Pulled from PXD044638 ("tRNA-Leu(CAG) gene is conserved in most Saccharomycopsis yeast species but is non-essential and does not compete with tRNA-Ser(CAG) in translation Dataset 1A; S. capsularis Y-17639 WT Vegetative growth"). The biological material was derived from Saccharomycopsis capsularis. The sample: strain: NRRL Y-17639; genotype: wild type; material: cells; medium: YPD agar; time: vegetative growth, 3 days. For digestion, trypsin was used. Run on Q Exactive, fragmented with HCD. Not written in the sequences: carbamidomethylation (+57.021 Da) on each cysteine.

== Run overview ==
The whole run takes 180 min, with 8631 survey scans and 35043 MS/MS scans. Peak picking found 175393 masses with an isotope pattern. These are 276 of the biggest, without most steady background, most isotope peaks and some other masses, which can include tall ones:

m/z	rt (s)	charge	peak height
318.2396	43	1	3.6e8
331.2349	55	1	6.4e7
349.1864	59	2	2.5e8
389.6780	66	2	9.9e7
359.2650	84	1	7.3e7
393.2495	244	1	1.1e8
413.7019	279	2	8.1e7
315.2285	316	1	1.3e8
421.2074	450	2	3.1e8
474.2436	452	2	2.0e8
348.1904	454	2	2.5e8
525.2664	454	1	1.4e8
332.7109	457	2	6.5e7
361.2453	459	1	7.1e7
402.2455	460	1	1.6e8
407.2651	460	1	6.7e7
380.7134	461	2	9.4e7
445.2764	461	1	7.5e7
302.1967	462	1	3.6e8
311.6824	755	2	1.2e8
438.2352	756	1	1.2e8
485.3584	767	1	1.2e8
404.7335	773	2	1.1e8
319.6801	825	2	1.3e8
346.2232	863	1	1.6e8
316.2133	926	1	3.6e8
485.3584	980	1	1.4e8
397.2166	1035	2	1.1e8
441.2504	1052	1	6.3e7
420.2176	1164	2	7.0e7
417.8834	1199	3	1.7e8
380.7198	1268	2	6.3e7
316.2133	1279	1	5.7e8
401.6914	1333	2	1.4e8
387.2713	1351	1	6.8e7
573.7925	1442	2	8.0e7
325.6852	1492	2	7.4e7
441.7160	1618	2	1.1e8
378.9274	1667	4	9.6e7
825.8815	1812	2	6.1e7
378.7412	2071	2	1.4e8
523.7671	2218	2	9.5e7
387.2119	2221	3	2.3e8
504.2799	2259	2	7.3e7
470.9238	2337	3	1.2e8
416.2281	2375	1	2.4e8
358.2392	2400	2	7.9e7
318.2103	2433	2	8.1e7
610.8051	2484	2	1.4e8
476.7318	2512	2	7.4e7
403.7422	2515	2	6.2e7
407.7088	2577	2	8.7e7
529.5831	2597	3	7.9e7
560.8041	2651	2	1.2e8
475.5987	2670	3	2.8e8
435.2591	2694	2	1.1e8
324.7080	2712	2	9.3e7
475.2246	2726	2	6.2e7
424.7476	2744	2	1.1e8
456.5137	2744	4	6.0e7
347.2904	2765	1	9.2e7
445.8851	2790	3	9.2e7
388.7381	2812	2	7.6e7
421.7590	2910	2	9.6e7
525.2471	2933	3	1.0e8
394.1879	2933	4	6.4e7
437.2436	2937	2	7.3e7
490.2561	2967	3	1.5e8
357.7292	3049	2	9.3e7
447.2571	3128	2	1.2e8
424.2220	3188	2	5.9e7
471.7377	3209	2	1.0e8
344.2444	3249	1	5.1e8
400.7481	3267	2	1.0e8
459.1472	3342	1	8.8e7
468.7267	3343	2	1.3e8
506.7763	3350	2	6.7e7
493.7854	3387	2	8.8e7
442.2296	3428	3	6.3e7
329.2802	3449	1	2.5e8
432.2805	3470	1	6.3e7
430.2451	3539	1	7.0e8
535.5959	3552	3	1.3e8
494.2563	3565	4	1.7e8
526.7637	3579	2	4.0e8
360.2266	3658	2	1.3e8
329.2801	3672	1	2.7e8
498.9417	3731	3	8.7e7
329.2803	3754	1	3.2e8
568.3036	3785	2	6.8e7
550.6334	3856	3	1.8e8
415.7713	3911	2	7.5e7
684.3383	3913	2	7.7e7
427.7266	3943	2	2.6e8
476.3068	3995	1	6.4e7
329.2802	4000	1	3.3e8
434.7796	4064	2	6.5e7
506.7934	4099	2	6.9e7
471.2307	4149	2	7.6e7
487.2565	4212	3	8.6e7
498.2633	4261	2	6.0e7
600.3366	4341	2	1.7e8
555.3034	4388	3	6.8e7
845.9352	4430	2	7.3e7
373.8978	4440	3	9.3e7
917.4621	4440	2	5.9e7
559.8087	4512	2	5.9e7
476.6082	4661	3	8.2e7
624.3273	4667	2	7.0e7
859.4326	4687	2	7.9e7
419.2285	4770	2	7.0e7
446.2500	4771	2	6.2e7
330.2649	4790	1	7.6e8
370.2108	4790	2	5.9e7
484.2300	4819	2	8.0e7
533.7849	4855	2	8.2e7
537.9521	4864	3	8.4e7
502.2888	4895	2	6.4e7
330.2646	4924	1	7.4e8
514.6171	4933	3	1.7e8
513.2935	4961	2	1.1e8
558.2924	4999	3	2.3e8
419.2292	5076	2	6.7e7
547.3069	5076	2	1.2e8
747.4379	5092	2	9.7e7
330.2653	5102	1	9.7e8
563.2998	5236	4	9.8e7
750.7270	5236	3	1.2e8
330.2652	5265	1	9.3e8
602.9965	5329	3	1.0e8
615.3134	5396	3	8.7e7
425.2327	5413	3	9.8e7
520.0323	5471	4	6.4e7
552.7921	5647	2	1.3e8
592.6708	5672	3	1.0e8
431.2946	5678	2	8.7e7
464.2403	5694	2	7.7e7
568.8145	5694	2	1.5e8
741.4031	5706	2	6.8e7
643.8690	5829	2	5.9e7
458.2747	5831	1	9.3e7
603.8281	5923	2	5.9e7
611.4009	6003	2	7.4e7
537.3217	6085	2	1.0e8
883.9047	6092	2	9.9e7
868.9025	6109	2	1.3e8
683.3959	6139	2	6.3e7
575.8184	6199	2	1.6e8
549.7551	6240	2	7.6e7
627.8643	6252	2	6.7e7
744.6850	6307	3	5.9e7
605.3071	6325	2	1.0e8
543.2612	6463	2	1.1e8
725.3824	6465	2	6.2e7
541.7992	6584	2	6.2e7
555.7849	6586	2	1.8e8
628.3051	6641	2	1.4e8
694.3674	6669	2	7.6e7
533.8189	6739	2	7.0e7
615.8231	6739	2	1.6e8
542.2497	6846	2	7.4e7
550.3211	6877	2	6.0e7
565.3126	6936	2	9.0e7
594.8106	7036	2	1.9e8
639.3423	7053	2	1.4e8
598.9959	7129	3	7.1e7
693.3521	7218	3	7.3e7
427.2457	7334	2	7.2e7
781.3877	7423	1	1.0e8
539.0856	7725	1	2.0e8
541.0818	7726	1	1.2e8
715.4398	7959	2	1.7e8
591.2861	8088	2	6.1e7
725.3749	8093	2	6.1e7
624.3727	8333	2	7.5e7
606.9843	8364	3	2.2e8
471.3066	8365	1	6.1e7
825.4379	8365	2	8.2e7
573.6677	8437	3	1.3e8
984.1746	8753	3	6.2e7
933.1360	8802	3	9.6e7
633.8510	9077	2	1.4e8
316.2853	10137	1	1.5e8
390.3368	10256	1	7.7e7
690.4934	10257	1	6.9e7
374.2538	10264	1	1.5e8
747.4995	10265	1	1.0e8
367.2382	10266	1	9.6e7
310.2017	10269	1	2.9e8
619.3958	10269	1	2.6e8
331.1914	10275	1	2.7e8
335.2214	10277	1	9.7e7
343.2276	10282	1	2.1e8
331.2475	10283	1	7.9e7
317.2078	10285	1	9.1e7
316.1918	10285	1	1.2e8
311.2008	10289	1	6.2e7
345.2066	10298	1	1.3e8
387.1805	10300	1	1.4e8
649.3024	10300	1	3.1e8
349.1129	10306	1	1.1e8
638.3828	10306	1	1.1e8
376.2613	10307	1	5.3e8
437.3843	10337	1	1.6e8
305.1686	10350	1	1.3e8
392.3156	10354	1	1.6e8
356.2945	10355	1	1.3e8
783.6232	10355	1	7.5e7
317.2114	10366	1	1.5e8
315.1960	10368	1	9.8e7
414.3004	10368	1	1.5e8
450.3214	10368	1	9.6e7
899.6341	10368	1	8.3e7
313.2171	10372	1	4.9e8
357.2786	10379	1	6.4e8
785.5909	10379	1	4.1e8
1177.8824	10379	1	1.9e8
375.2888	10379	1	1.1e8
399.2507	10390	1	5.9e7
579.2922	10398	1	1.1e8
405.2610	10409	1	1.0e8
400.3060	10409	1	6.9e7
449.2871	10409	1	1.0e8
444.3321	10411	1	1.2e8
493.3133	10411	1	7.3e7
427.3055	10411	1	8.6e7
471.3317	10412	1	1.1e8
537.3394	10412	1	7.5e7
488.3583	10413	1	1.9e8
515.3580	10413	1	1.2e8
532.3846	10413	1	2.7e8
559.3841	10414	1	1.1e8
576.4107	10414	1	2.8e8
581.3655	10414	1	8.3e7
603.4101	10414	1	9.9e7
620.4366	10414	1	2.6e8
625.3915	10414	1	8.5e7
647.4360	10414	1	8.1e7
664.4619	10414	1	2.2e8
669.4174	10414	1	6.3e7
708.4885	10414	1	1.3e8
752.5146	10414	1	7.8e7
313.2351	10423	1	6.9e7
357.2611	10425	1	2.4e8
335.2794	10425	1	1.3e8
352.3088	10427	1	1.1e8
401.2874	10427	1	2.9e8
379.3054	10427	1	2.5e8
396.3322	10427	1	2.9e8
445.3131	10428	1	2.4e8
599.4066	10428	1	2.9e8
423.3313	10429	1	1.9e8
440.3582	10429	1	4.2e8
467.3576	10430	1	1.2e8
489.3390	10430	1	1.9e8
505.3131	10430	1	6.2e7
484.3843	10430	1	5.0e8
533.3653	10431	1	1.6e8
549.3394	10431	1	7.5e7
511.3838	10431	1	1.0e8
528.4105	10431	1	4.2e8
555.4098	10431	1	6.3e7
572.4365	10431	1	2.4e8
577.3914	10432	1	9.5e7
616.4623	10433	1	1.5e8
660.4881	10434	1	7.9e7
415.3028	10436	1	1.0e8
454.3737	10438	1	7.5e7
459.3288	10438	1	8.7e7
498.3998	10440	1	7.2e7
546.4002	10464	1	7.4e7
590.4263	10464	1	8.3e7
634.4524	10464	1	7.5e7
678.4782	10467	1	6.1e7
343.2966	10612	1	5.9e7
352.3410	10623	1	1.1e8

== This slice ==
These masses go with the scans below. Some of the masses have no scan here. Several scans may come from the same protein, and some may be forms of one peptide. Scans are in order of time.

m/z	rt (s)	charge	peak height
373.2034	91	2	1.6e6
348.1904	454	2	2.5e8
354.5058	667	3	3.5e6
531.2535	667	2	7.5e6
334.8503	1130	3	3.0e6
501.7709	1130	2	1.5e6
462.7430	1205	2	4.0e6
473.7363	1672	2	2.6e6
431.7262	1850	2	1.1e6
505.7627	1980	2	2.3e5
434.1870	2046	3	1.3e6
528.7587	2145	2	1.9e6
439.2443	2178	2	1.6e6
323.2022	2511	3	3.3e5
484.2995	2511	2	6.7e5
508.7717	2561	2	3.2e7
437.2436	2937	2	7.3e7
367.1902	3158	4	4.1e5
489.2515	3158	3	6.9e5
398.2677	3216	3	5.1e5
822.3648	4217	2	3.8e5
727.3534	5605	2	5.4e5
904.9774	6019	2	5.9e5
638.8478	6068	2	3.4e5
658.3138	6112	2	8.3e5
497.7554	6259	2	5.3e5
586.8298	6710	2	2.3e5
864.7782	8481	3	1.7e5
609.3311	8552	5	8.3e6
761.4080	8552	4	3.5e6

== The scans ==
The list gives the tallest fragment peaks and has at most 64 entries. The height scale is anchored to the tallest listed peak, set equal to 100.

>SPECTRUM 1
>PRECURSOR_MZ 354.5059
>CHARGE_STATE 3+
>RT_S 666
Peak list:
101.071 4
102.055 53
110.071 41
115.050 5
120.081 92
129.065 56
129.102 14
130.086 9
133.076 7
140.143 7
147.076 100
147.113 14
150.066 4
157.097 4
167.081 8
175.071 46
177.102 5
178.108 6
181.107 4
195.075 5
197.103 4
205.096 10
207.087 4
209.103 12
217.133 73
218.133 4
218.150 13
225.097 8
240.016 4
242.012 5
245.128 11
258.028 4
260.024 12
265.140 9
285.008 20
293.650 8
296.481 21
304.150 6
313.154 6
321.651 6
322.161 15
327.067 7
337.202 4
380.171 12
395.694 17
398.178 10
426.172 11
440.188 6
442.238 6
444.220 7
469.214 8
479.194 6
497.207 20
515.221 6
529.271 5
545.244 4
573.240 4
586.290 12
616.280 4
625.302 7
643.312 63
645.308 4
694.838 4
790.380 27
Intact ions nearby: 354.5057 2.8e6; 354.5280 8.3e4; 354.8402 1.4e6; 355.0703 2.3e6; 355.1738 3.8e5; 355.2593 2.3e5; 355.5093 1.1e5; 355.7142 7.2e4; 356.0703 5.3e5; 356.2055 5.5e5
Hits:
#1 SSPFGGSSHAK	0.99
Protein: Ribosomal 40S subunit protein S23A (DASC09_032560, A0AAV5QMS8, Saccharomycopsis crataegensis)
Explained peaks: 147.113: y1 | 218.150: y2 | 178.108: y3²⁺ | 442.238: y4 | 529.271: y5 | 265.140: y5²⁺ | 586.290: y6 | 293.650: y6²⁺ | 643.312: y7 | 322.161: y7²⁺ | 790.380: y8 | 395.694: y8²⁺ | 444.220: y9²⁺ | 296.481: y9³⁺ | 175.071: b2 | 129.102: y1-H2O | 130.086: y1-NH3 | 625.302: y7-H2O | 313.154: y7-H2O²⁺ | 515.221: b6-H2O | 147.076: a2 | 115.050: internal GG | 177.102: internal FG-CO | 181.107: internal HA-CO | 197.103: internal SH-CO | 205.096: internal FG | 207.087: internal SH-H2O | 209.103: internal HA | 217.133: internal PF-CO | 225.097: internal SH | 245.128: internal PF | 110.071: immonium H | 120.081: immonium F

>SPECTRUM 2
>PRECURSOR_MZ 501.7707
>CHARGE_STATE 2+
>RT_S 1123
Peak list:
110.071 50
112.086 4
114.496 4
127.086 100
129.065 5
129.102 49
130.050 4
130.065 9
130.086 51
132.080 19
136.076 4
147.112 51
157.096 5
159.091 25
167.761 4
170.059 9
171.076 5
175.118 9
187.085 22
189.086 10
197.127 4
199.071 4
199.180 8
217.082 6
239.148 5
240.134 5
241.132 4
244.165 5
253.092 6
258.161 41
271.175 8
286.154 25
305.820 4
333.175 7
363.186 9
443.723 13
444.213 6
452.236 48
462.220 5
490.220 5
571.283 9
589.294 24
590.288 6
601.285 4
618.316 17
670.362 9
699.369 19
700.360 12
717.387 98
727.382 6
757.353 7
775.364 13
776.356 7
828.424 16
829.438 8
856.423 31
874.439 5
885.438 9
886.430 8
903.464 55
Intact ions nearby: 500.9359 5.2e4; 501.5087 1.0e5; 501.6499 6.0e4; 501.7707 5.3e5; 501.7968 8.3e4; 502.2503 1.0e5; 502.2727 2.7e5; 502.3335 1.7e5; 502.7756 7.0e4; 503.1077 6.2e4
Hits:
#1 VWVREGEK	0.99
Protein: Fructose-bisphosphate aldolase (DASC09_045880, A0AAV5QQR6, Saccharomycopsis crataegensis)
Explained peaks: 147.112: y1 | 333.175: y3 | 462.220: y4 | 618.316: y5 | 717.387: y6 | 903.464: y7 | 452.236: y7²⁺ | 286.154: b2 | 670.362: b5 | 727.382: b6 | 856.423: b7 | 129.102: y1-H2O | 130.086: y1-NH3 | 601.285: y5-NH3 | 699.369: y6-H2O | 700.360: y6-NH3 | 886.430: y7-NH3 | 443.723: y7-NH3²⁺ | 258.161: a2 | 112.086: immonium R-NH3 | 159.091: immonium W

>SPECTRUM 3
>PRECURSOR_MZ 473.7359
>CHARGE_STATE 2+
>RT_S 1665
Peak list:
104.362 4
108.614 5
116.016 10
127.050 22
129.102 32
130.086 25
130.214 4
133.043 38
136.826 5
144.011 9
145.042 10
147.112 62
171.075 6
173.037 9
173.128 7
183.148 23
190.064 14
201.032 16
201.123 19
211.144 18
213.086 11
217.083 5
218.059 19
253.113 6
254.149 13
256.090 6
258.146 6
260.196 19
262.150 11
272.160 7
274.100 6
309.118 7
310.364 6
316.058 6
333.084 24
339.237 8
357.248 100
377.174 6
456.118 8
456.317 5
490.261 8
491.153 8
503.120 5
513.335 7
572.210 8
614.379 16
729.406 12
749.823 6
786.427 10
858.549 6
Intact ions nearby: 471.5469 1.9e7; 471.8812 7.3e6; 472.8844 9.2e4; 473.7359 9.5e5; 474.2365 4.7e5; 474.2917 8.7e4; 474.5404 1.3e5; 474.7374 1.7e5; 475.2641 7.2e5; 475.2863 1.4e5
Hits:
#1 CGDTGVPLK	0.99
Protein: Ribosomal 60S subunit protein L34A (DASC09_002310, A0AAV5QE37, Saccharomycopsis crataegensis)
Explained peaks: 147.112: y1 | 260.196: y2 | 357.248: y3 | 456.317: y4 | 513.335: y5 | 614.379: y6 | 729.406: y7 | 786.427: y8 | 218.059: b2 | 333.084: b3 | 491.153: b5 | 129.102: y1-H2O | 130.086: y1-NH3 | 339.237: y3-H2O | 572.210: b6-H2O | 133.043: a1 | 190.064: a2 | 183.148: internal PL-CO | 211.144: internal PL | 254.149: internal GVP | 256.090: internal GDT-H2O | 274.100: internal GDT

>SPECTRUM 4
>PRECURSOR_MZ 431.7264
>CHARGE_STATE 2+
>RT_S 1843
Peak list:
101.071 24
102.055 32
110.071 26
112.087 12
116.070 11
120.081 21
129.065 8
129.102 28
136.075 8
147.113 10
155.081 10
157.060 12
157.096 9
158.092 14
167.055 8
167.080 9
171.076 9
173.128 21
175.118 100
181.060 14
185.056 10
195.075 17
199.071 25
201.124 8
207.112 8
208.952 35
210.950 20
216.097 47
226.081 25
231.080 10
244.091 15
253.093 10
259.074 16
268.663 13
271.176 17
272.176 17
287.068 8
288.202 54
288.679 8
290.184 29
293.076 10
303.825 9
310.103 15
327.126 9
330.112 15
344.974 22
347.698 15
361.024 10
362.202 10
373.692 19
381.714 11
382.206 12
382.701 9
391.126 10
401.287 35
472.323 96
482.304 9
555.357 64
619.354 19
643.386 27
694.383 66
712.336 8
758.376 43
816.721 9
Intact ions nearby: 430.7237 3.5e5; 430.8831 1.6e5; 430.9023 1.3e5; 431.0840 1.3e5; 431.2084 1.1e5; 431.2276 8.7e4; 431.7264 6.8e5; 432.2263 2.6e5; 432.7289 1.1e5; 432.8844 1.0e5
Hits:
#1 NEM(+15.99)ALLR	0.98
Protein: Ubiquinol--cytochrome-c reductase subunit (DASC09_014160, A0AAV5QHD9, Saccharomycopsis crataegensis)
Explained peaks: 175.118: y1 | 288.202: y2 | 401.287: y3 | 472.323: y4 | 619.354: y5 | 244.091: b2 | 391.126: b3 | 158.092: y1-NH3 | 271.176: y2-NH3 | 555.357: y5-CH4SO | 226.081: b2-H2O | 216.097: a2 | 102.055: immonium E | 112.087: immonium R-NH3

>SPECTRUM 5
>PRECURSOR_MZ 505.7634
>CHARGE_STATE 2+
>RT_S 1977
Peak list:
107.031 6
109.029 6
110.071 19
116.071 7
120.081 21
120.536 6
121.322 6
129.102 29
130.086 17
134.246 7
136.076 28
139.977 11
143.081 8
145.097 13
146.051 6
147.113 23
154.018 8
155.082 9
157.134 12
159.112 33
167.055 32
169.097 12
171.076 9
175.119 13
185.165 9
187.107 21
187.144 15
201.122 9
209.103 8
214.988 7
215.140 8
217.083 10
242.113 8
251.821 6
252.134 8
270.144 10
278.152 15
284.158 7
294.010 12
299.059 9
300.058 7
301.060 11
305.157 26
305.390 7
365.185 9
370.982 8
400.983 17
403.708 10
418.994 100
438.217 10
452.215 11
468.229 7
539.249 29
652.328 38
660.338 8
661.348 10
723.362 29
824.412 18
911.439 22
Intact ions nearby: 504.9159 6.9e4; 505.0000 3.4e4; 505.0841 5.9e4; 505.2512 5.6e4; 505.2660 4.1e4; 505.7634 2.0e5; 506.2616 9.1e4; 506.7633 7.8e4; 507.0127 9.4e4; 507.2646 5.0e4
Hits:
#1 VSTALSSSMK	0.99
Protein: Pyrimidine-specific carbamoyl phosphate synthase-aspartate carbamoyl transferase (DASC09_030610, A0AAV5QM84, Saccharomycopsis crataegensis)
Explained peaks: 147.113: y1 | 278.152: y2 | 365.185: y3 | 452.215: y4 | 539.249: y5 | 652.328: y6 | 723.362: y7 | 824.412: y8 | 911.439: y9 | 187.107: b2 | 129.102: y1-H2O | 130.086: y1-NH3 | 403.708: y8-H2O²⁺ | 169.097: b2-H2O | 270.144: b3-H2O | 159.112: a2

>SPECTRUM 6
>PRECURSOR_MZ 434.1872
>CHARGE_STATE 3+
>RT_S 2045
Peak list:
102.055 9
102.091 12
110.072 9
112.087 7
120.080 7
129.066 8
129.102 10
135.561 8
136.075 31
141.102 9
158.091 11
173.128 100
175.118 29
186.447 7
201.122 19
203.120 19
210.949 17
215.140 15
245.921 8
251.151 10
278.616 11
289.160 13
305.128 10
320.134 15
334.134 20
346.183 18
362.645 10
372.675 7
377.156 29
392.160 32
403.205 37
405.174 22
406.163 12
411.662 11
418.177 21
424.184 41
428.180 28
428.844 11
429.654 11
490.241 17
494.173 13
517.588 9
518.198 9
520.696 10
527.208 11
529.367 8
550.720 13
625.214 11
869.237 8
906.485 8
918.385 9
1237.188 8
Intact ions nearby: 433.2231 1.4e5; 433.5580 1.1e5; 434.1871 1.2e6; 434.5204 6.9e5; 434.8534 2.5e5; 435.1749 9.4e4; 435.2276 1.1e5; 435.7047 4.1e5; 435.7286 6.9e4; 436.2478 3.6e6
Hits:
#1 SLLEGEGSSGGGGR with a potassium ion in place of a proton (+37.956 Da) (unlocalised)	0.90
Protein: Keratin, type I cytoskeletal 10 (KRT10, P13645, Homo sapiens) (or a close relative), a common contaminant
Explained peaks: 175.118: y1 | 289.160: y3 | 346.183: y4 | 403.205: y5 | 490.241: y6 | 429.654: y10²⁺ | 494.173: y11²⁺ | 550.720: y12²⁺ | 405.174: y13³⁺ | 201.122: b2 | 158.091: y1-NH3 | 173.128: a2 | 428.180: precursor-H2O³⁺ | 102.055: immonium E | 112.087: immonium R-NH3

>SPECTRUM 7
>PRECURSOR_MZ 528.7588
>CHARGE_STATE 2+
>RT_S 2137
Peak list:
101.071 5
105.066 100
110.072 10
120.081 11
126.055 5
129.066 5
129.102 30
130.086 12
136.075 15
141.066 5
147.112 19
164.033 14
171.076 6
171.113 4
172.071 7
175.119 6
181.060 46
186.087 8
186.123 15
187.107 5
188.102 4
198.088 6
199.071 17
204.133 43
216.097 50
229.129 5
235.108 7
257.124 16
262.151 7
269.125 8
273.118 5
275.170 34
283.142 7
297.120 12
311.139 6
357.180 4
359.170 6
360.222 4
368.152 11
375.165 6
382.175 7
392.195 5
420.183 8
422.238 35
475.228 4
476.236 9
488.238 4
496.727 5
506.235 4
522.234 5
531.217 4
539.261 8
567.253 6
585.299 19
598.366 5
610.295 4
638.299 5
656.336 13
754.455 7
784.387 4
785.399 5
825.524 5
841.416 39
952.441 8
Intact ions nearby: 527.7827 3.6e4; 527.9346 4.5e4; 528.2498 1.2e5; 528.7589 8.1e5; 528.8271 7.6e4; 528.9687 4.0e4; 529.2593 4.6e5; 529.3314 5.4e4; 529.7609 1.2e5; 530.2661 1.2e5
Hits:
#1 SQGGAAYFAGK	0.99
Protein: Fructose-bisphosphate aldolase (DASC09_045880, A0AAV5QQR6, Saccharomycopsis crataegensis)
Explained peaks: 147.112: y1 | 204.133: y2 | 275.170: y3 | 422.238: y4 | 585.299: y5 | 656.336: y6 | 841.416: y9 | 216.097: b2 | 273.118: b3 | 129.102: y1-H2O | 130.086: y1-NH3 | 186.123: y2-H2O | 187.107: y2-NH3 | 952.441: y10-NH3 | 198.088: b2-H2O | 199.071: b2-NH3 | 188.102: a2 | 129.066: internal GA | 186.087: internal QG | 235.108: internal AY | 257.124: internal GGAA | 283.142: internal YF-CO | 311.139: internal YF | 382.175: internal AYF | 101.071: immonium Q | 120.081: immonium F | 136.075: immonium Y

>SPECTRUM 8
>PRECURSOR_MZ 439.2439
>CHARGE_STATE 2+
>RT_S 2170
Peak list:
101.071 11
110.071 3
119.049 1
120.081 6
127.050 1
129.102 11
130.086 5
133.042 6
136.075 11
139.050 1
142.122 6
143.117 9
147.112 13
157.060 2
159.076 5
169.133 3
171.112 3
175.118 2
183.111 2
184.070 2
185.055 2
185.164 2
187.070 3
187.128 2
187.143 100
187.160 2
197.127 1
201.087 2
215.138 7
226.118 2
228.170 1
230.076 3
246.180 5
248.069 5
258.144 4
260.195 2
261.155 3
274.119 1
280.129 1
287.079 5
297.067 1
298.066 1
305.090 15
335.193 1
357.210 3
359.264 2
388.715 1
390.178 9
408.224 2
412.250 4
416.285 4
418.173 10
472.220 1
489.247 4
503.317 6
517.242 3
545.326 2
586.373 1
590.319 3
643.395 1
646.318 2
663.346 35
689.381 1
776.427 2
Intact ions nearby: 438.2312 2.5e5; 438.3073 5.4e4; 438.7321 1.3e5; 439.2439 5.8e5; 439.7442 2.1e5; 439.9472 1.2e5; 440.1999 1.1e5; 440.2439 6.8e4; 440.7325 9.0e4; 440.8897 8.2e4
Hits:
#1 TICSGLVK	0.99
Protein: Arc1 protein (DASC09_014700, A0AAV5QID1, Saccharomycopsis crataegensis)
Explained peaks: 147.112: y1 | 246.180: y2 | 359.264: y3 | 416.285: y4 | 503.317: y5 | 663.346: y6 | 776.427: y7 | 388.715: y7²⁺ | 215.138: b2 | 129.102: y1-H2O | 130.086: y1-NH3 | 228.170: y2-H2O | 646.318: y6-NH3 | 197.127: b2-H2O | 187.143: a2 | 143.117: internal GL-CO | 171.112: internal GL | 248.069: internal CS | 258.144: internal SGL | 274.119: internal IC | 287.079: internal CSG-H2O | 305.090: internal CSG | 357.210: internal SGLV | 418.173: internal ICSG | 133.042: immonium C(cam)

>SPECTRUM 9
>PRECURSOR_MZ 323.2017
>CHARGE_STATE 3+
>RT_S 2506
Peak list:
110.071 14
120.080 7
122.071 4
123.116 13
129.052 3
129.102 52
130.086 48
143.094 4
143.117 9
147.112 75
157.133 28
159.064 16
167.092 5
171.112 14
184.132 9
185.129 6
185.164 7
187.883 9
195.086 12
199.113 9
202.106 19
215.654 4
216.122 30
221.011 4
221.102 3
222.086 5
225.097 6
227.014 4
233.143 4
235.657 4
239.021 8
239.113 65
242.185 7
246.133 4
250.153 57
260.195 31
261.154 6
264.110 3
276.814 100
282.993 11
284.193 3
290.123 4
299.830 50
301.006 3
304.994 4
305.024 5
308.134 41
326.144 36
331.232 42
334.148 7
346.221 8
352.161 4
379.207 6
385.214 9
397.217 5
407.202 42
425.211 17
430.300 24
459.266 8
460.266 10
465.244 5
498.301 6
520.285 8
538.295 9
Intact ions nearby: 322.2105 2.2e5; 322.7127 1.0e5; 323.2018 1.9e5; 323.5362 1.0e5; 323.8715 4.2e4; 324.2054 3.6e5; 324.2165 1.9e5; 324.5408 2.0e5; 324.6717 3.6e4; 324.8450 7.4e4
Hits:
#1 (+26.02)-NNAVLVALK	0.85
Protein: Proteasome core particle subunit alpha 6 (DASC09_039890, A0AAV5QPP7, Saccharomycopsis crataegensis)
Explained peaks: 147.112: y1 | 260.195: y2 | 331.232: y3 | 430.300: y4 | 215.654: y4²⁺ | 326.144: b3 | 425.211: b4 | 538.295: b5 | 129.102: y1-H2O | 130.086: y1-NH3 | 242.185: y2-H2O | 308.134: b3-H2O | 407.202: b4-H2O | 520.285: b5-H2O | 397.217: a4 | 284.193: internal AVL

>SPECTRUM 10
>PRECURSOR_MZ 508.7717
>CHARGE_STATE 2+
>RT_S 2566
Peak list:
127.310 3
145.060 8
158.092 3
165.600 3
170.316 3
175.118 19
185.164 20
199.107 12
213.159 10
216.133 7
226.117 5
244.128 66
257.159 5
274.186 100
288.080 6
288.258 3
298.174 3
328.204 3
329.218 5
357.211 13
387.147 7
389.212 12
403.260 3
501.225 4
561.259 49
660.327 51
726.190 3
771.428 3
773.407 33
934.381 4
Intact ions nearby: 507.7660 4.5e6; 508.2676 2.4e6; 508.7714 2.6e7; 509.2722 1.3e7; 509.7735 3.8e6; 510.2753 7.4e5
Hits:
#1 SGVIVGDDVR	0.99
Protein: Fructose-bisphosphate aldolase (DASC09_045880, A0AAV5QQR6, Saccharomycopsis crataegensis)
Explained peaks: 175.118: y1 | 274.186: y2 | 389.212: y3 | 561.259: y5 | 660.327: y6 | 773.407: y7 | 145.060: b2 | 244.128: b3 | 357.211: b4 | 158.092: y1-NH3 | 257.159: y2-NH3 | 226.117: b3-H2O | 216.133: a3 | 329.218: a4 | 185.164: internal VI-CO | 213.159: internal VI | 288.080: internal GDD | 387.147: internal VGDD

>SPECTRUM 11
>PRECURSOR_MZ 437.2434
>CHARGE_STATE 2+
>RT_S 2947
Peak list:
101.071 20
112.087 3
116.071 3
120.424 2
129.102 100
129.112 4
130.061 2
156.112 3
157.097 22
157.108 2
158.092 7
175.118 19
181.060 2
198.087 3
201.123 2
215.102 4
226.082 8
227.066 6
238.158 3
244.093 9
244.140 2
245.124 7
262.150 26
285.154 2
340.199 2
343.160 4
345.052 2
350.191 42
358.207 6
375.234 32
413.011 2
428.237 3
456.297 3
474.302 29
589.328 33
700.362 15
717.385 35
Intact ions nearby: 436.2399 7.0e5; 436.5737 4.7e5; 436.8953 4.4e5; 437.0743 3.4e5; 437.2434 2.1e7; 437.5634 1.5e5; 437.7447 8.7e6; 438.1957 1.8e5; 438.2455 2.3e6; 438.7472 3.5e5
Hits:
#1 GVQDVLSR	0.99
Protein: Fructose-bisphosphate aldolase (DASC09_045880, A0AAV5QQR6, Saccharomycopsis crataegensis)
Explained peaks: 175.118: y1 | 262.150: y2 | 375.234: y3 | 474.302: y4 | 589.328: y5 | 717.385: y6 | 157.097: b2 | 285.154: b3 | 157.108: y1-H2O | 158.092: y1-NH3 | 244.140: y2-H2O | 245.124: y2-NH3 | 358.207: y3-NH3 | 700.362: y6-NH3 | 350.191: y6-H2O²⁺ | 129.102: a2 | 428.237: precursor-H2O²⁺ | 201.123: internal LS | 215.102: internal DV | 244.093: internal QD | 343.160: internal VQD | 101.071: immonium Q | 112.087: immonium R-NH3 | 129.112: immonium R

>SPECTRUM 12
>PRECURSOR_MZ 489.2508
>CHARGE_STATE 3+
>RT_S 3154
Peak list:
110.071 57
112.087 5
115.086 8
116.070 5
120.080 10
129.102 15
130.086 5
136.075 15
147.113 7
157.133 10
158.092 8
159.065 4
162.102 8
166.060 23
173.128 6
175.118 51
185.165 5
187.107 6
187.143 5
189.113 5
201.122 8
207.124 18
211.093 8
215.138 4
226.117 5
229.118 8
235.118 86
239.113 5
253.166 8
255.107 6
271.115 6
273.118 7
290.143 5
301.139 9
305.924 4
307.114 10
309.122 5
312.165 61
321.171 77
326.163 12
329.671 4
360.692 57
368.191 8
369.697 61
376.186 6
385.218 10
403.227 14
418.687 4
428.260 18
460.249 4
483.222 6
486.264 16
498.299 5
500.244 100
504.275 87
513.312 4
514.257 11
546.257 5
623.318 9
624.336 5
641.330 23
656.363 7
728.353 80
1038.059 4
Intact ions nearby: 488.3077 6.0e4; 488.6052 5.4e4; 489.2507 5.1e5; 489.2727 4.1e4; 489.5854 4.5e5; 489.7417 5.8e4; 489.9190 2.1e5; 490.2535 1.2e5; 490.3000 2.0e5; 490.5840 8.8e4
Hits:
#1 LDLRDDPHTLDR	0.98
Protein: Rho family GTPase (DASC09_042400, A0AAV5QQU8, Saccharomycopsis crataegensis)
Explained peaks: 175.118: y1 | 290.143: y2 | 403.227: y3 | 504.275: y4 | 641.330: y5 | 321.171: y5²⁺ | 369.697: y6²⁺ | 229.118: b2 | 498.299: b4 | 728.353: b6 | 158.092: y1-NH3 | 273.118: y2-NH3 | 385.218: y3-H2O | 486.264: y4-H2O | 623.318: y5-H2O | 312.165: y5-H2O²⁺ | 360.692: y6-H2O²⁺ | 201.122: a2 | 187.143: internal TL-CO | 207.124: internal PH-CO | 215.138: internal TL | 235.118: internal PH | 239.113: internal HT | 500.244: internal DLRD | 110.071: immonium H | 112.087: immonium R-NH3

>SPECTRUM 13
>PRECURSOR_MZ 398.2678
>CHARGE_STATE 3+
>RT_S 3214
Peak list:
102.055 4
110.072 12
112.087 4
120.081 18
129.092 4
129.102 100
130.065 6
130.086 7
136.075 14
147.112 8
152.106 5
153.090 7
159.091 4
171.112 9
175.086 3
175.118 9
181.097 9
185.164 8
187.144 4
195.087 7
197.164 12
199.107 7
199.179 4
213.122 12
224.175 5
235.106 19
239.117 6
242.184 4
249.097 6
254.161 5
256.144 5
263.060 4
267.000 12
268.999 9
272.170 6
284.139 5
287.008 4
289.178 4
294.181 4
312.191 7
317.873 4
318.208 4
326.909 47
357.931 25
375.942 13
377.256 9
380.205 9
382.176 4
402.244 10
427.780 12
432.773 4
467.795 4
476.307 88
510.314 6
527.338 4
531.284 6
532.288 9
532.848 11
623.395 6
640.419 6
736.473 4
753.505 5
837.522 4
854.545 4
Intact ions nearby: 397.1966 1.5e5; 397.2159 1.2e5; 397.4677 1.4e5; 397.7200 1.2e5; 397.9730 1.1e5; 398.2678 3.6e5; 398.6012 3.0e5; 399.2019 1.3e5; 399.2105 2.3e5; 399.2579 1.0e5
Hits:
#1 KLPTLIVRPR	0.99
Protein: Malate synthase (DASC09_033180, A0AAV5QMI8, Saccharomycopsis crataegensis)
Explained peaks: 175.118: y1 | 272.170: y2 | 527.338: y4 | 640.419: y5 | 753.505: y6 | 377.256: y6²⁺ | 854.545: y7 | 427.780: y7²⁺ | 476.307: y8²⁺ | 317.873: y8³⁺ | 532.848: y9²⁺ | 242.184: b2 | 254.161: y2-H2O | 510.314: y4-NH3 | 623.395: y5-NH3 | 736.473: y6-NH3 | 837.522: y7-NH3 | 467.795: y8-NH3²⁺ | 224.175: b2-H2O | 294.181: internal LPT-H2O | 312.191: internal LPT | 112.087: immonium R-NH3 | 318.208: y8³⁺ isotope

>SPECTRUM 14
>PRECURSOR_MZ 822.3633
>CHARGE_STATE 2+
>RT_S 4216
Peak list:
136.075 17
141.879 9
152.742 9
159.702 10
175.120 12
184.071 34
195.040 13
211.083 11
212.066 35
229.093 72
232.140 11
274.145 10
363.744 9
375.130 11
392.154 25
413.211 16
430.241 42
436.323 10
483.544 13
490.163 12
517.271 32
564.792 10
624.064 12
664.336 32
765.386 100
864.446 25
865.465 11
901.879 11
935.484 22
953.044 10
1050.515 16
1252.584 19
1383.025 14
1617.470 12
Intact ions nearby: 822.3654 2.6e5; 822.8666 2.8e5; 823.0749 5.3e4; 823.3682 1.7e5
Hits:
#1 NNYDSDAVTFSPTGR	0.99
Protein: Proteasome core particle subunit alpha 6 (DASC09_039890, A0AAV5QPP7, Saccharomycopsis crataegensis)
Explained peaks: 175.120: y1 | 232.140: y2 | 430.241: y4 | 517.271: y5 | 664.336: y6 | 765.386: y7 | 864.446: y8 | 935.484: y9 | 1050.515: y10 | 1252.584: y12 | 229.093: b2 | 392.154: b3 | 413.211: y4-NH3 | 211.083: b2-H2O | 212.066: b2-NH3 | 375.130: b3-NH3 | 490.163: b4-NH3 | 136.075: immonium Y

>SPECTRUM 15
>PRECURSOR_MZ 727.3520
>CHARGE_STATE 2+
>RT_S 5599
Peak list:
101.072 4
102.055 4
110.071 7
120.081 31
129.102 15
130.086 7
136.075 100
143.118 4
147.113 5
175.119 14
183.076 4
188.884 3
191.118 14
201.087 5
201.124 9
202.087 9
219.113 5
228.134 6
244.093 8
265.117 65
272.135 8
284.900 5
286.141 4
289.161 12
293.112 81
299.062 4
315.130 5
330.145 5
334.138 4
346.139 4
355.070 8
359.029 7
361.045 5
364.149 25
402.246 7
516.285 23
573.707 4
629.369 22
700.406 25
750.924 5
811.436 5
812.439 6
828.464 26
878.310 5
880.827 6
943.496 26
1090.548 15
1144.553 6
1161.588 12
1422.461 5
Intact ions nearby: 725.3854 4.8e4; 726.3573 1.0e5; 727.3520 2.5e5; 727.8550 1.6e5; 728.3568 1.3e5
Hits:
#1 YEAFDQALNINR	0.99
Protein: Fatty acid synthase subunit alpha (DASC09_027220, A0AAV5QKT0, Saccharomycopsis crataegensis)
Explained peaks: 175.119: y1 | 289.161: y2 | 402.246: y3 | 516.285: y4 | 629.369: y5 | 700.406: y6 | 828.464: y7 | 943.496: y8 | 1090.548: y9 | 1161.588: y10 | 293.112: b2 | 364.149: b3 | 272.135: y2-NH3 | 811.436: y7-NH3 | 1144.553: y10-NH3 | 346.139: b3-H2O | 265.117: a2 | 183.076: internal EA-H2O | 191.118: internal AF-CO | 201.087: internal EA | 219.113: internal AF | 228.134: internal LN | 244.093: internal DQ | 315.130: internal DQA | 334.138: internal AFD | 101.072: immonium Q | 102.055: immonium E | 120.081: immonium F | 136.075: immonium Y

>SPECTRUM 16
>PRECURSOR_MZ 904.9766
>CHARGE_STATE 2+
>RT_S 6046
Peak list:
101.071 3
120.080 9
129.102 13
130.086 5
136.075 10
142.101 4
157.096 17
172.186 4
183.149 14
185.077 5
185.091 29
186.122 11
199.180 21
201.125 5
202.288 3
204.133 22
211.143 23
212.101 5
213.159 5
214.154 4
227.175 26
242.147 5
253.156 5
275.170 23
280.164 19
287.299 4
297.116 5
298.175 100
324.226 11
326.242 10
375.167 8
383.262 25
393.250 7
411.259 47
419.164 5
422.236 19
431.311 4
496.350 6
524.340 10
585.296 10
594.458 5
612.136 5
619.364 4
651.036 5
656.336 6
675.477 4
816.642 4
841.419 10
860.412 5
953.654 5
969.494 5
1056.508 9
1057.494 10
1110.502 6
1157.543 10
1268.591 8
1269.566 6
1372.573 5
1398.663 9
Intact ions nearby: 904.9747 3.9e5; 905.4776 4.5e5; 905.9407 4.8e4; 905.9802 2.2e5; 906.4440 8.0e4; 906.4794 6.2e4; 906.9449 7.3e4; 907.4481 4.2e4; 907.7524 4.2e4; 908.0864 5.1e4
Against scan 7, the neutral mass is about 752.44 Da heavier. The peaks in common include that scan's y2, y3, y4, y5, y6 and y9.
Hits:
#1 SPIILQTSQGGAAYFAGK	0.99
Protein: Fructose-bisphosphate aldolase (DASC09_045880, A0AAV5QQR6, Saccharomycopsis crataegensis)
Explained peaks: 204.133: y2 | 275.170: y3 | 422.236: y4 | 585.296: y5 | 656.336: y6 | 841.419: y9 | 1056.508: y11 | 1157.543: y12 | 185.091: b2 | 298.175: b3 | 411.259: b4 | 524.340: b5 | 129.102: y1-H2O | 130.086: y1-NH3 | 186.122: y2-H2O | 1268.591: y13-NH3 | 280.164: b3-H2O | 393.250: b4-H2O | 157.096: a2 | 383.262: a4 | 496.350: a5 | 183.149: internal PI-CO | 199.180: internal II-CO | 211.143: internal PI | 214.154: internal LQ-CO | 227.175: internal II | 242.147: internal LQ | 324.226: internal PII | 101.071: immonium Q | 120.080: immonium F | 136.075: immonium Y

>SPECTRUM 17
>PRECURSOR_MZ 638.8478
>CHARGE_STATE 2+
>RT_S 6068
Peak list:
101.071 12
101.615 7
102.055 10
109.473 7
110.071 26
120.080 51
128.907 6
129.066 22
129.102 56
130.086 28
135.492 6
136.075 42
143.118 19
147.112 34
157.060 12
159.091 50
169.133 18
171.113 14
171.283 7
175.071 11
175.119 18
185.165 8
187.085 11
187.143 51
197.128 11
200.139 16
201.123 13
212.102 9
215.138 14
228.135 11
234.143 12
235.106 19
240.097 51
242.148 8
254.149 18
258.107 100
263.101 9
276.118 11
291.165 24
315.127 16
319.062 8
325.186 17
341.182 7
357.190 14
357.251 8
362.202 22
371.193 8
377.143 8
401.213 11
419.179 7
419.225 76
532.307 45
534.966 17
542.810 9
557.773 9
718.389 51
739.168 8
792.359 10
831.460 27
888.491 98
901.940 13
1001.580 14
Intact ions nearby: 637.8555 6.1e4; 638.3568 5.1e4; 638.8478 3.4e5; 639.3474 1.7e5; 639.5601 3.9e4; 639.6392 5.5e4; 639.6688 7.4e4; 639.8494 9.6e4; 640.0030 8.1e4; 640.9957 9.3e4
Hits:
#1 SSTIGLWIGAGSK	0.99
Protein: Ubiquinol--cytochrome-c reductase subunit (DASC09_014160, A0AAV5QHD9, Saccharomycopsis crataegensis)
Explained peaks: 147.112: y1 | 234.143: y2 | 291.165: y3 | 362.202: y4 | 419.225: y5 | 532.307: y6 | 718.389: y7 | 831.460: y8 | 888.491: y9 | 1001.580: y10 | 175.071: b2 | 276.118: b3 | 129.102: y1-H2O | 130.086: y1-NH3 | 401.213: y5-H2O | 542.810: y11-H2O²⁺ | 157.060: b2-H2O | 258.107: b3-H2O | 371.193: b4-H2O | 101.071: internal GA-CO | 129.066: internal GA | 143.118: internal IG-CO | 171.113: internal IG | 187.143: internal TI-CO | 197.128: internal TI-H2O | 215.138: internal TI | 242.148: internal IGA | 357.190: internal GLW | 159.091: immonium W

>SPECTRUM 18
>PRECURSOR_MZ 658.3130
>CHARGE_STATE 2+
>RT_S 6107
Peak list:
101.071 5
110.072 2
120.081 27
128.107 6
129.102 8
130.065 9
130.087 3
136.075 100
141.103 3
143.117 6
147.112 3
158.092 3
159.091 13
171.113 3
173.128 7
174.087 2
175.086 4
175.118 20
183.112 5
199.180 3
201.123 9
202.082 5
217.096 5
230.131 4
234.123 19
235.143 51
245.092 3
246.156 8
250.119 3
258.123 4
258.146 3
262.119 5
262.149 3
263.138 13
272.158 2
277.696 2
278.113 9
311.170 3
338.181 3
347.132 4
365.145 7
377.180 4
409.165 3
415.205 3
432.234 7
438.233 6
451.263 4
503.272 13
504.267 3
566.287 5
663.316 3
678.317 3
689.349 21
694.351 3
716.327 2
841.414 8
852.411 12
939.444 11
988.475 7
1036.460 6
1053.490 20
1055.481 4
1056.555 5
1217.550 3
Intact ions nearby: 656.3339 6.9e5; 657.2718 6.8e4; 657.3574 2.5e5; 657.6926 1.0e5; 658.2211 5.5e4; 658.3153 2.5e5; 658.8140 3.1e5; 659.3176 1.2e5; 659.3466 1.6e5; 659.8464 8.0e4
Hits:
#1 VYNSYWAWAR	0.99
Protein: Fatty acid synthase subunit alpha (DASC09_027220, A0AAV5QKT0, Saccharomycopsis crataegensis)
Explained peaks: 175.118: y1 | 246.156: y2 | 432.234: y3 | 503.272: y4 | 689.349: y5 | 852.411: y6 | 939.444: y7 | 1053.490: y8 | 263.138: b2 | 377.180: b3 | 158.092: y1-NH3 | 415.205: y3-NH3 | 1036.460: y8-NH3 | 235.143: a2 | 174.087: internal NS-CO | 202.082: internal NS | 250.119: internal YN-CO | 258.123: internal WA | 278.113: internal YN | 347.132: internal YNS-H2O | 365.145: internal YNS | 136.075: immonium Y | 159.091: immonium W

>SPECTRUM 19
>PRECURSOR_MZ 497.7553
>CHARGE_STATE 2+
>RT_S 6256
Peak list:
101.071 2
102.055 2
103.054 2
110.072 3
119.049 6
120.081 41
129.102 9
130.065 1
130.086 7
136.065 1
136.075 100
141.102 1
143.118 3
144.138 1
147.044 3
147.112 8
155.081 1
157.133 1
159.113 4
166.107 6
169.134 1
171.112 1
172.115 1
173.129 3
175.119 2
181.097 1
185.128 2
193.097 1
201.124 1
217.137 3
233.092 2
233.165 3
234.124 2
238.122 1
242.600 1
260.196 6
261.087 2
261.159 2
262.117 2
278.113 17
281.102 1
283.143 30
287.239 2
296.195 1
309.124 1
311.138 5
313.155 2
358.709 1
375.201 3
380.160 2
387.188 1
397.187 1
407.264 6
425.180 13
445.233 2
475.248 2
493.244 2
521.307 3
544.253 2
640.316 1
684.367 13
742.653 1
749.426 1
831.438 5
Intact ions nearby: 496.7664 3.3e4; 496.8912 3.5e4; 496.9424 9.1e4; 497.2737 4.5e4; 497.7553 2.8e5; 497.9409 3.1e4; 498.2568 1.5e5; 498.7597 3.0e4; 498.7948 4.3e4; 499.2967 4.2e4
Hits:
#1 YFYNFLK	0.98
Protein: Protein CASP (DASC09_021380, A0AAV5QKW3, Saccharomycopsis crataegensis)
Explained peaks: 147.112: y1 | 260.196: y2 | 407.264: y3 | 521.307: y4 | 261.159: y4²⁺ | 684.367: y5 | 831.438: y6 | 311.138: b2 | 129.102: y1-H2O | 130.086: y1-NH3 | 283.143: a2 | 234.124: internal NF-CO | 262.117: internal NF | 278.113: internal YN | 375.201: internal NFL | 425.180: internal FYN | 120.081: immonium F | 136.075: immonium Y

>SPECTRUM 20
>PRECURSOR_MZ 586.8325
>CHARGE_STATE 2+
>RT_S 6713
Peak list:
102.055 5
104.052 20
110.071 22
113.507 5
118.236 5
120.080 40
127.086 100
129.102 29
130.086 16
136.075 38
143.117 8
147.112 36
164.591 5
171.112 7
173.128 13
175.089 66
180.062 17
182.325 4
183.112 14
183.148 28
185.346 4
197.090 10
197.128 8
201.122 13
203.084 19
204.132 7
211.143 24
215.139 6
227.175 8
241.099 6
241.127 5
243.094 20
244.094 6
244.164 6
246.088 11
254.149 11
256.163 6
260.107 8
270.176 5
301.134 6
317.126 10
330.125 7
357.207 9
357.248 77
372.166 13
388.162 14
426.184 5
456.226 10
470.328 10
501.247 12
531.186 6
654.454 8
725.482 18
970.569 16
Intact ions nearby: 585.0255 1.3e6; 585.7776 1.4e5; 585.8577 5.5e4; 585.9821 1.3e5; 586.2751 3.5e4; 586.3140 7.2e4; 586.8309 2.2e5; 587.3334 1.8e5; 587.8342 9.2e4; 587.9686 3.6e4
Hits:
#1 AMGGMAALIPIK	0.99
Protein: Malate synthase (DASC09_033180, A0AAV5QMI8, Saccharomycopsis crataegensis)
Explained peaks: 147.112: y1 | 357.248: y3 | 470.328: y4 | 654.454: y6 | 725.482: y7 | 970.569: y10 | 203.084: b2 | 260.107: b3 | 317.126: b4 | 129.102: y1-H2O | 130.086: y1-NH3 | 175.089: a2 | 246.088: internal MGG | 256.163: internal AAL | 104.052: immonium M

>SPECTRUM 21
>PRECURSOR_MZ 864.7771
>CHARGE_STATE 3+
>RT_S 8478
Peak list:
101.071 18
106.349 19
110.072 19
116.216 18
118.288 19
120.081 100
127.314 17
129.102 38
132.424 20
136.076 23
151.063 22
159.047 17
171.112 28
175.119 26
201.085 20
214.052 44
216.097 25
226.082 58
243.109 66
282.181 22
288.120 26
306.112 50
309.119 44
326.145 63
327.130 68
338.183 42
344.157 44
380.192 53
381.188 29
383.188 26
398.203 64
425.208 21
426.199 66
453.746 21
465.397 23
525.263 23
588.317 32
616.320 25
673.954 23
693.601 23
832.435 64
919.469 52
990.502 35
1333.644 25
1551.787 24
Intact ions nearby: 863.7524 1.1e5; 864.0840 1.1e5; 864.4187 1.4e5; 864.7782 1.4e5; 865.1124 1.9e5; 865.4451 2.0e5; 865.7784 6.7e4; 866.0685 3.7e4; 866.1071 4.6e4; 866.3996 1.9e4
Hits:
#1 QNTVVAESLVFATNQASPFHIYR	0.90
Protein: Oxidoreductase (DASC09_000810, A0AAV5QDN1, Saccharomycopsis crataegensis)
Explained peaks: 175.119: y1 | 338.183: y2 | 588.317: y4 | 832.435: y6 | 919.469: y7 | 990.502: y8 | 1333.644: y11 | 1551.787: y13 | 243.109: b2 | 344.157: b3 | 226.082: b2-NH3 | 326.145: b3-H2O | 327.130: b3-NH3 | 425.208: b4-H2O | 426.199: b4-NH3 | 525.263: b5-NH3 | 101.071: a1 | 171.112: internal VA | 201.085: internal AE | 216.097: internal NT | 288.120: internal AES | 110.072: immonium H | 120.081: immonium F | 136.076: immonium Y

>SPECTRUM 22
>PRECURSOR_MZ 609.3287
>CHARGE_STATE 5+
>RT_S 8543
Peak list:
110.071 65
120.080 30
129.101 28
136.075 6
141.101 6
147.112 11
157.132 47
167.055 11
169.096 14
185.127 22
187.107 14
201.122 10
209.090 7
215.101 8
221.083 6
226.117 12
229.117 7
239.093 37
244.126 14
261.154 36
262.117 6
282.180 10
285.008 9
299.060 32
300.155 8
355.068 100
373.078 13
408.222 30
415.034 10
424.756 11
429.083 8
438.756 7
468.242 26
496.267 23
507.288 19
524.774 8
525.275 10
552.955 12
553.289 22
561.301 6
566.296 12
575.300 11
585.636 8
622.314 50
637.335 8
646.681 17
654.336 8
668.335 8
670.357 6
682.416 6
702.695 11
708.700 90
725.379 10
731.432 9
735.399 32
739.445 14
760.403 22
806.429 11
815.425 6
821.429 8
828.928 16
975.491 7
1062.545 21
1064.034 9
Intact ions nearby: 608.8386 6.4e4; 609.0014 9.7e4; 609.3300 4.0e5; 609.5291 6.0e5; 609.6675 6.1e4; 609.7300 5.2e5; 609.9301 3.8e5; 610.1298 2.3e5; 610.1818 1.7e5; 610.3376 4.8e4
Hits:
#1 LREVLAGHDGTWIAHPAIADIALDVFNK	0.99
Protein: Malate synthase (DASC09_033180, A0AAV5QMI8, Saccharomycopsis crataegensis)
Explained peaks: 147.112: y1 | 261.154: y2 | 408.222: y3 | 507.288: y4 | 622.314: y5 | 735.399: y6 | 806.429: y7 | 553.289: y10²⁺ | 682.416: b6 | 739.445: b7 | 438.756: b8²⁺ | 496.267: b9²⁺ | 524.774: b10²⁺ | 575.300: b11²⁺ | 668.335: b12²⁺ | 760.403: b14²⁺ | 828.928: b15²⁺ | 552.955: b15³⁺ | 646.681: b18³⁺ | 670.357: b19³⁺ | 1062.545: b20²⁺ | 708.700: b20³⁺ | 129.101: y1-H2O | 244.126: y2-NH3 | 566.296: b11-H2O²⁺ | 141.101: internal PA-CO | 157.132: internal LA-CO | 169.096: internal PA | 185.127: internal LA | 187.107: internal DV-CO | 201.122: internal EV-CO | 215.101: internal DV | 229.117: internal EV | 262.117: internal FN | 282.180: internal PAI | 300.155: internal IAD | 468.242: internal PAIAD | 110.071: immonium H | 120.080: immonium F

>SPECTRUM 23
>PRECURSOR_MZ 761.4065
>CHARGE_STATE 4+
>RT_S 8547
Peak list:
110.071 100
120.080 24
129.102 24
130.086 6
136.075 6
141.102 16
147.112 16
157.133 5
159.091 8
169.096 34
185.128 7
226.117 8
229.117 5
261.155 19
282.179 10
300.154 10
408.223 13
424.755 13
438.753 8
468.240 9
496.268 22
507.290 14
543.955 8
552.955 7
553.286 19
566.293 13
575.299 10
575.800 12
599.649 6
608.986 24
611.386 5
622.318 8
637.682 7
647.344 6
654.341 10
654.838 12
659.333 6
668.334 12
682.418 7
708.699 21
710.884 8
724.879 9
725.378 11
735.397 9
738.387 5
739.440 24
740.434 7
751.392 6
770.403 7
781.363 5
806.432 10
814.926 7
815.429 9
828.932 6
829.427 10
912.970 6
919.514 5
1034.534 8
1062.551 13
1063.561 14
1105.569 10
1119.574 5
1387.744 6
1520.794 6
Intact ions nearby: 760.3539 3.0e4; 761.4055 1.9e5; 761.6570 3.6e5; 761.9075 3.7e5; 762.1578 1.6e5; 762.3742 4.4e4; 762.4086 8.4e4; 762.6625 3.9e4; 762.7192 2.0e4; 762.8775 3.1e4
Same neutral mass as scan 22, at another charge and at about the same time. The peaks in common include that scan's y1, y2, y3, y4, y5, y6, y7 and y10²⁺.
Hits:
#1 LREVLAGHDGTWIAHPAIADIALDVFNK	0.99
Protein: Malate synthase (DASC09_033180, A0AAV5QMI8, Saccharomycopsis crataegensis)
Explained peaks: 147.112: y1 | 261.155: y2 | 408.223: y3 | 507.290: y4 | 622.318: y5 | 735.397: y6 | 806.432: y7 | 919.514: y8 | 1034.534: y9 | 1105.569: y10 | 553.286: y10²⁺ | 611.386: b5 | 682.418: b6 | 739.440: b7 | 438.753: b8²⁺ | 496.268: b9²⁺ | 575.299: b11²⁺ | 668.334: b12²⁺ | 724.879: b13²⁺ | 828.932: b15²⁺ | 552.955: b15³⁺ | 912.970: b17²⁺ | 608.986: b17³⁺ | 1062.551: b20²⁺ | 708.699: b20³⁺ | 129.102: y1-H2O | 130.086: y1-NH3 | 566.293: b11-H2O²⁺ | 659.333: b12-H2O²⁺ | 751.392: b14-H2O²⁺ | 141.102: internal PA-CO | 157.133: internal LA-CO | 169.096: internal PA | 185.128: internal LA | 229.117: internal EV | 282.179: internal PAI | 300.154: internal IAD | 468.240: internal PAIAD | 110.071: immonium H | 120.080: immonium F | 159.091: immonium W | 575.800: b11²⁺ isotope | 725.378: b13²⁺ isotope | 829.427: b15²⁺ isotope

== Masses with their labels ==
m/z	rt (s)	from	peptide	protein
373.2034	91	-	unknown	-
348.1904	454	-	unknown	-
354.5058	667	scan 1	SSPFGGSSHAK	Ribosomal 40S subunit protein S23A (A0AAV5QMS8)
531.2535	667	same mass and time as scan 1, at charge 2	SSPFGGSSHAK	Ribosomal 40S subunit protein S23A (A0AAV5QMS8)
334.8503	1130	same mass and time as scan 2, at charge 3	VWVREGEK	Fructose-bisphosphate aldolase (A0AAV5QQR6)
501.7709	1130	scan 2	VWVREGEK	Fructose-bisphosphate aldolase (A0AAV5QQR6)
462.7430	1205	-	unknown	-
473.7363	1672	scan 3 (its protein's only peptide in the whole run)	CGDTGVPLK	Ribosomal 60S subunit protein L34A (A0AAV5QE37) (rests on one peptide)
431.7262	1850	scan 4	NEM(+15.99)ALLR	Ubiquinol--cytochrome-c reductase subunit (A0AAV5QHD9)
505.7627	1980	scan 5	VSTALSSSMK	Pyrimidine-specific carbamoyl phosphate synthase-aspartate carbamoyl transferase (A0AAV5QM84)
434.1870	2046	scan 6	SLLEGEGSSGGGGR + a potassium ion in place of a proton (+37.956 Da) (site open)	KRT10 of Homo sapiens (or a close relative), a contaminant
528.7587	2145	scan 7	SQGGAAYFAGK	Fructose-bisphosphate aldolase (A0AAV5QQR6)
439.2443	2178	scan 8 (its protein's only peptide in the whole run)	TICSGLVK	Arc1 protein (A0AAV5QID1) (rests on one peptide)
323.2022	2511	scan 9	(+26.02)-NNAVLVALK	Proteasome core particle subunit alpha 6 (A0AAV5QPP7)
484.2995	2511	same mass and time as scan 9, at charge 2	(+26.02)-NNAVLVALK	Proteasome core particle subunit alpha 6 (A0AAV5QPP7)
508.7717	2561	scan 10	SGVIVGDDVR	Fructose-bisphosphate aldolase (A0AAV5QQR6)
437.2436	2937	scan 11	GVQDVLSR	Fructose-bisphosphate aldolase (A0AAV5QQR6)
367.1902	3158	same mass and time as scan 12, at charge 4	LDLRDDPHTLDR	Rho family GTPase (A0AAV5QQU8)
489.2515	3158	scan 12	LDLRDDPHTLDR	Rho family GTPase (A0AAV5QQU8)
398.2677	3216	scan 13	KLPTLIVRPR	Malate synthase (A0AAV5QMI8)
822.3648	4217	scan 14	NNYDSDAVTFSPTGR	Proteasome core particle subunit alpha 6 (A0AAV5QPP7)
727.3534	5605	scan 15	YEAFDQALNINR	Fatty acid synthase subunit alpha (A0AAV5QKT0)
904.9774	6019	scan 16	SPIILQTSQGGAAYFAGK	Fructose-bisphosphate aldolase (A0AAV5QQR6)
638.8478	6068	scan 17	SSTIGLWIGAGSK	Ubiquinol--cytochrome-c reductase subunit (A0AAV5QHD9)
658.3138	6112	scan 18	VYNSYWAWAR	Fatty acid synthase subunit alpha (A0AAV5QKT0)
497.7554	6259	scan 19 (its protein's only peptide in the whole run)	YFYNFLK	Protein CASP (A0AAV5QKW3) (rests on one peptide)
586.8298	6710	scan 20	AMGGMAALIPIK	Malate synthase (A0AAV5QMI8)
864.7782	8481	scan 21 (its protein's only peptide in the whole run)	QNTVVAESLVFATNQASPFHIYR	Oxidoreductase (A0AAV5QDN1) (rests on one peptide)
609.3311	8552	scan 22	LREVLAGHDGTWIAHPAIADIALDVFNK	Malate synthase (A0AAV5QMI8)
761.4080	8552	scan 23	LREVLAGHDGTWIAHPAIADIALDVFNK	Malate synthase (A0AAV5QMI8)

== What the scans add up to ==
- Scans 2, 7, 10, 11 and 16: 5 peptides of Fructose-bisphosphate aldolase (DASC09_045880, A0AAV5QQR6, Saccharomycopsis crataegensis). These scans cover residues 2-9, 11-20, 56-73 and 334-341 of its 360 residues.
- Scans 4 and 17: 2 peptides of Ubiquinol--cytochrome-c reductase subunit (DASC09_014160, A0AAV5QHD9, Saccharomycopsis crataegensis). These scans cover residues 42-54 and 435-441 of its 442 residues.
- Scans 9 and 14: 2 peptides of Proteasome core particle subunit alpha 6 (DASC09_039890, A0AAV5QPP7, Saccharomycopsis crataegensis). These scans cover residues 4-18 and 42-50 of its 261 residues.
- Scans 13, 20, 22 and 23: 3 peptides of Malate synthase (DASC09_033180, A0AAV5QMI8, Saccharomycopsis crataegensis). These scans cover residues 167-176, 334-345 and 363-390 of its 554 residues.
- Scans 15 and 18: 2 peptides of Fatty acid synthase subunit alpha (DASC09_027220, A0AAV5QKT0, Saccharomycopsis crataegensis). These scans cover residues 64-75 and 578-587 of its 1995 residues.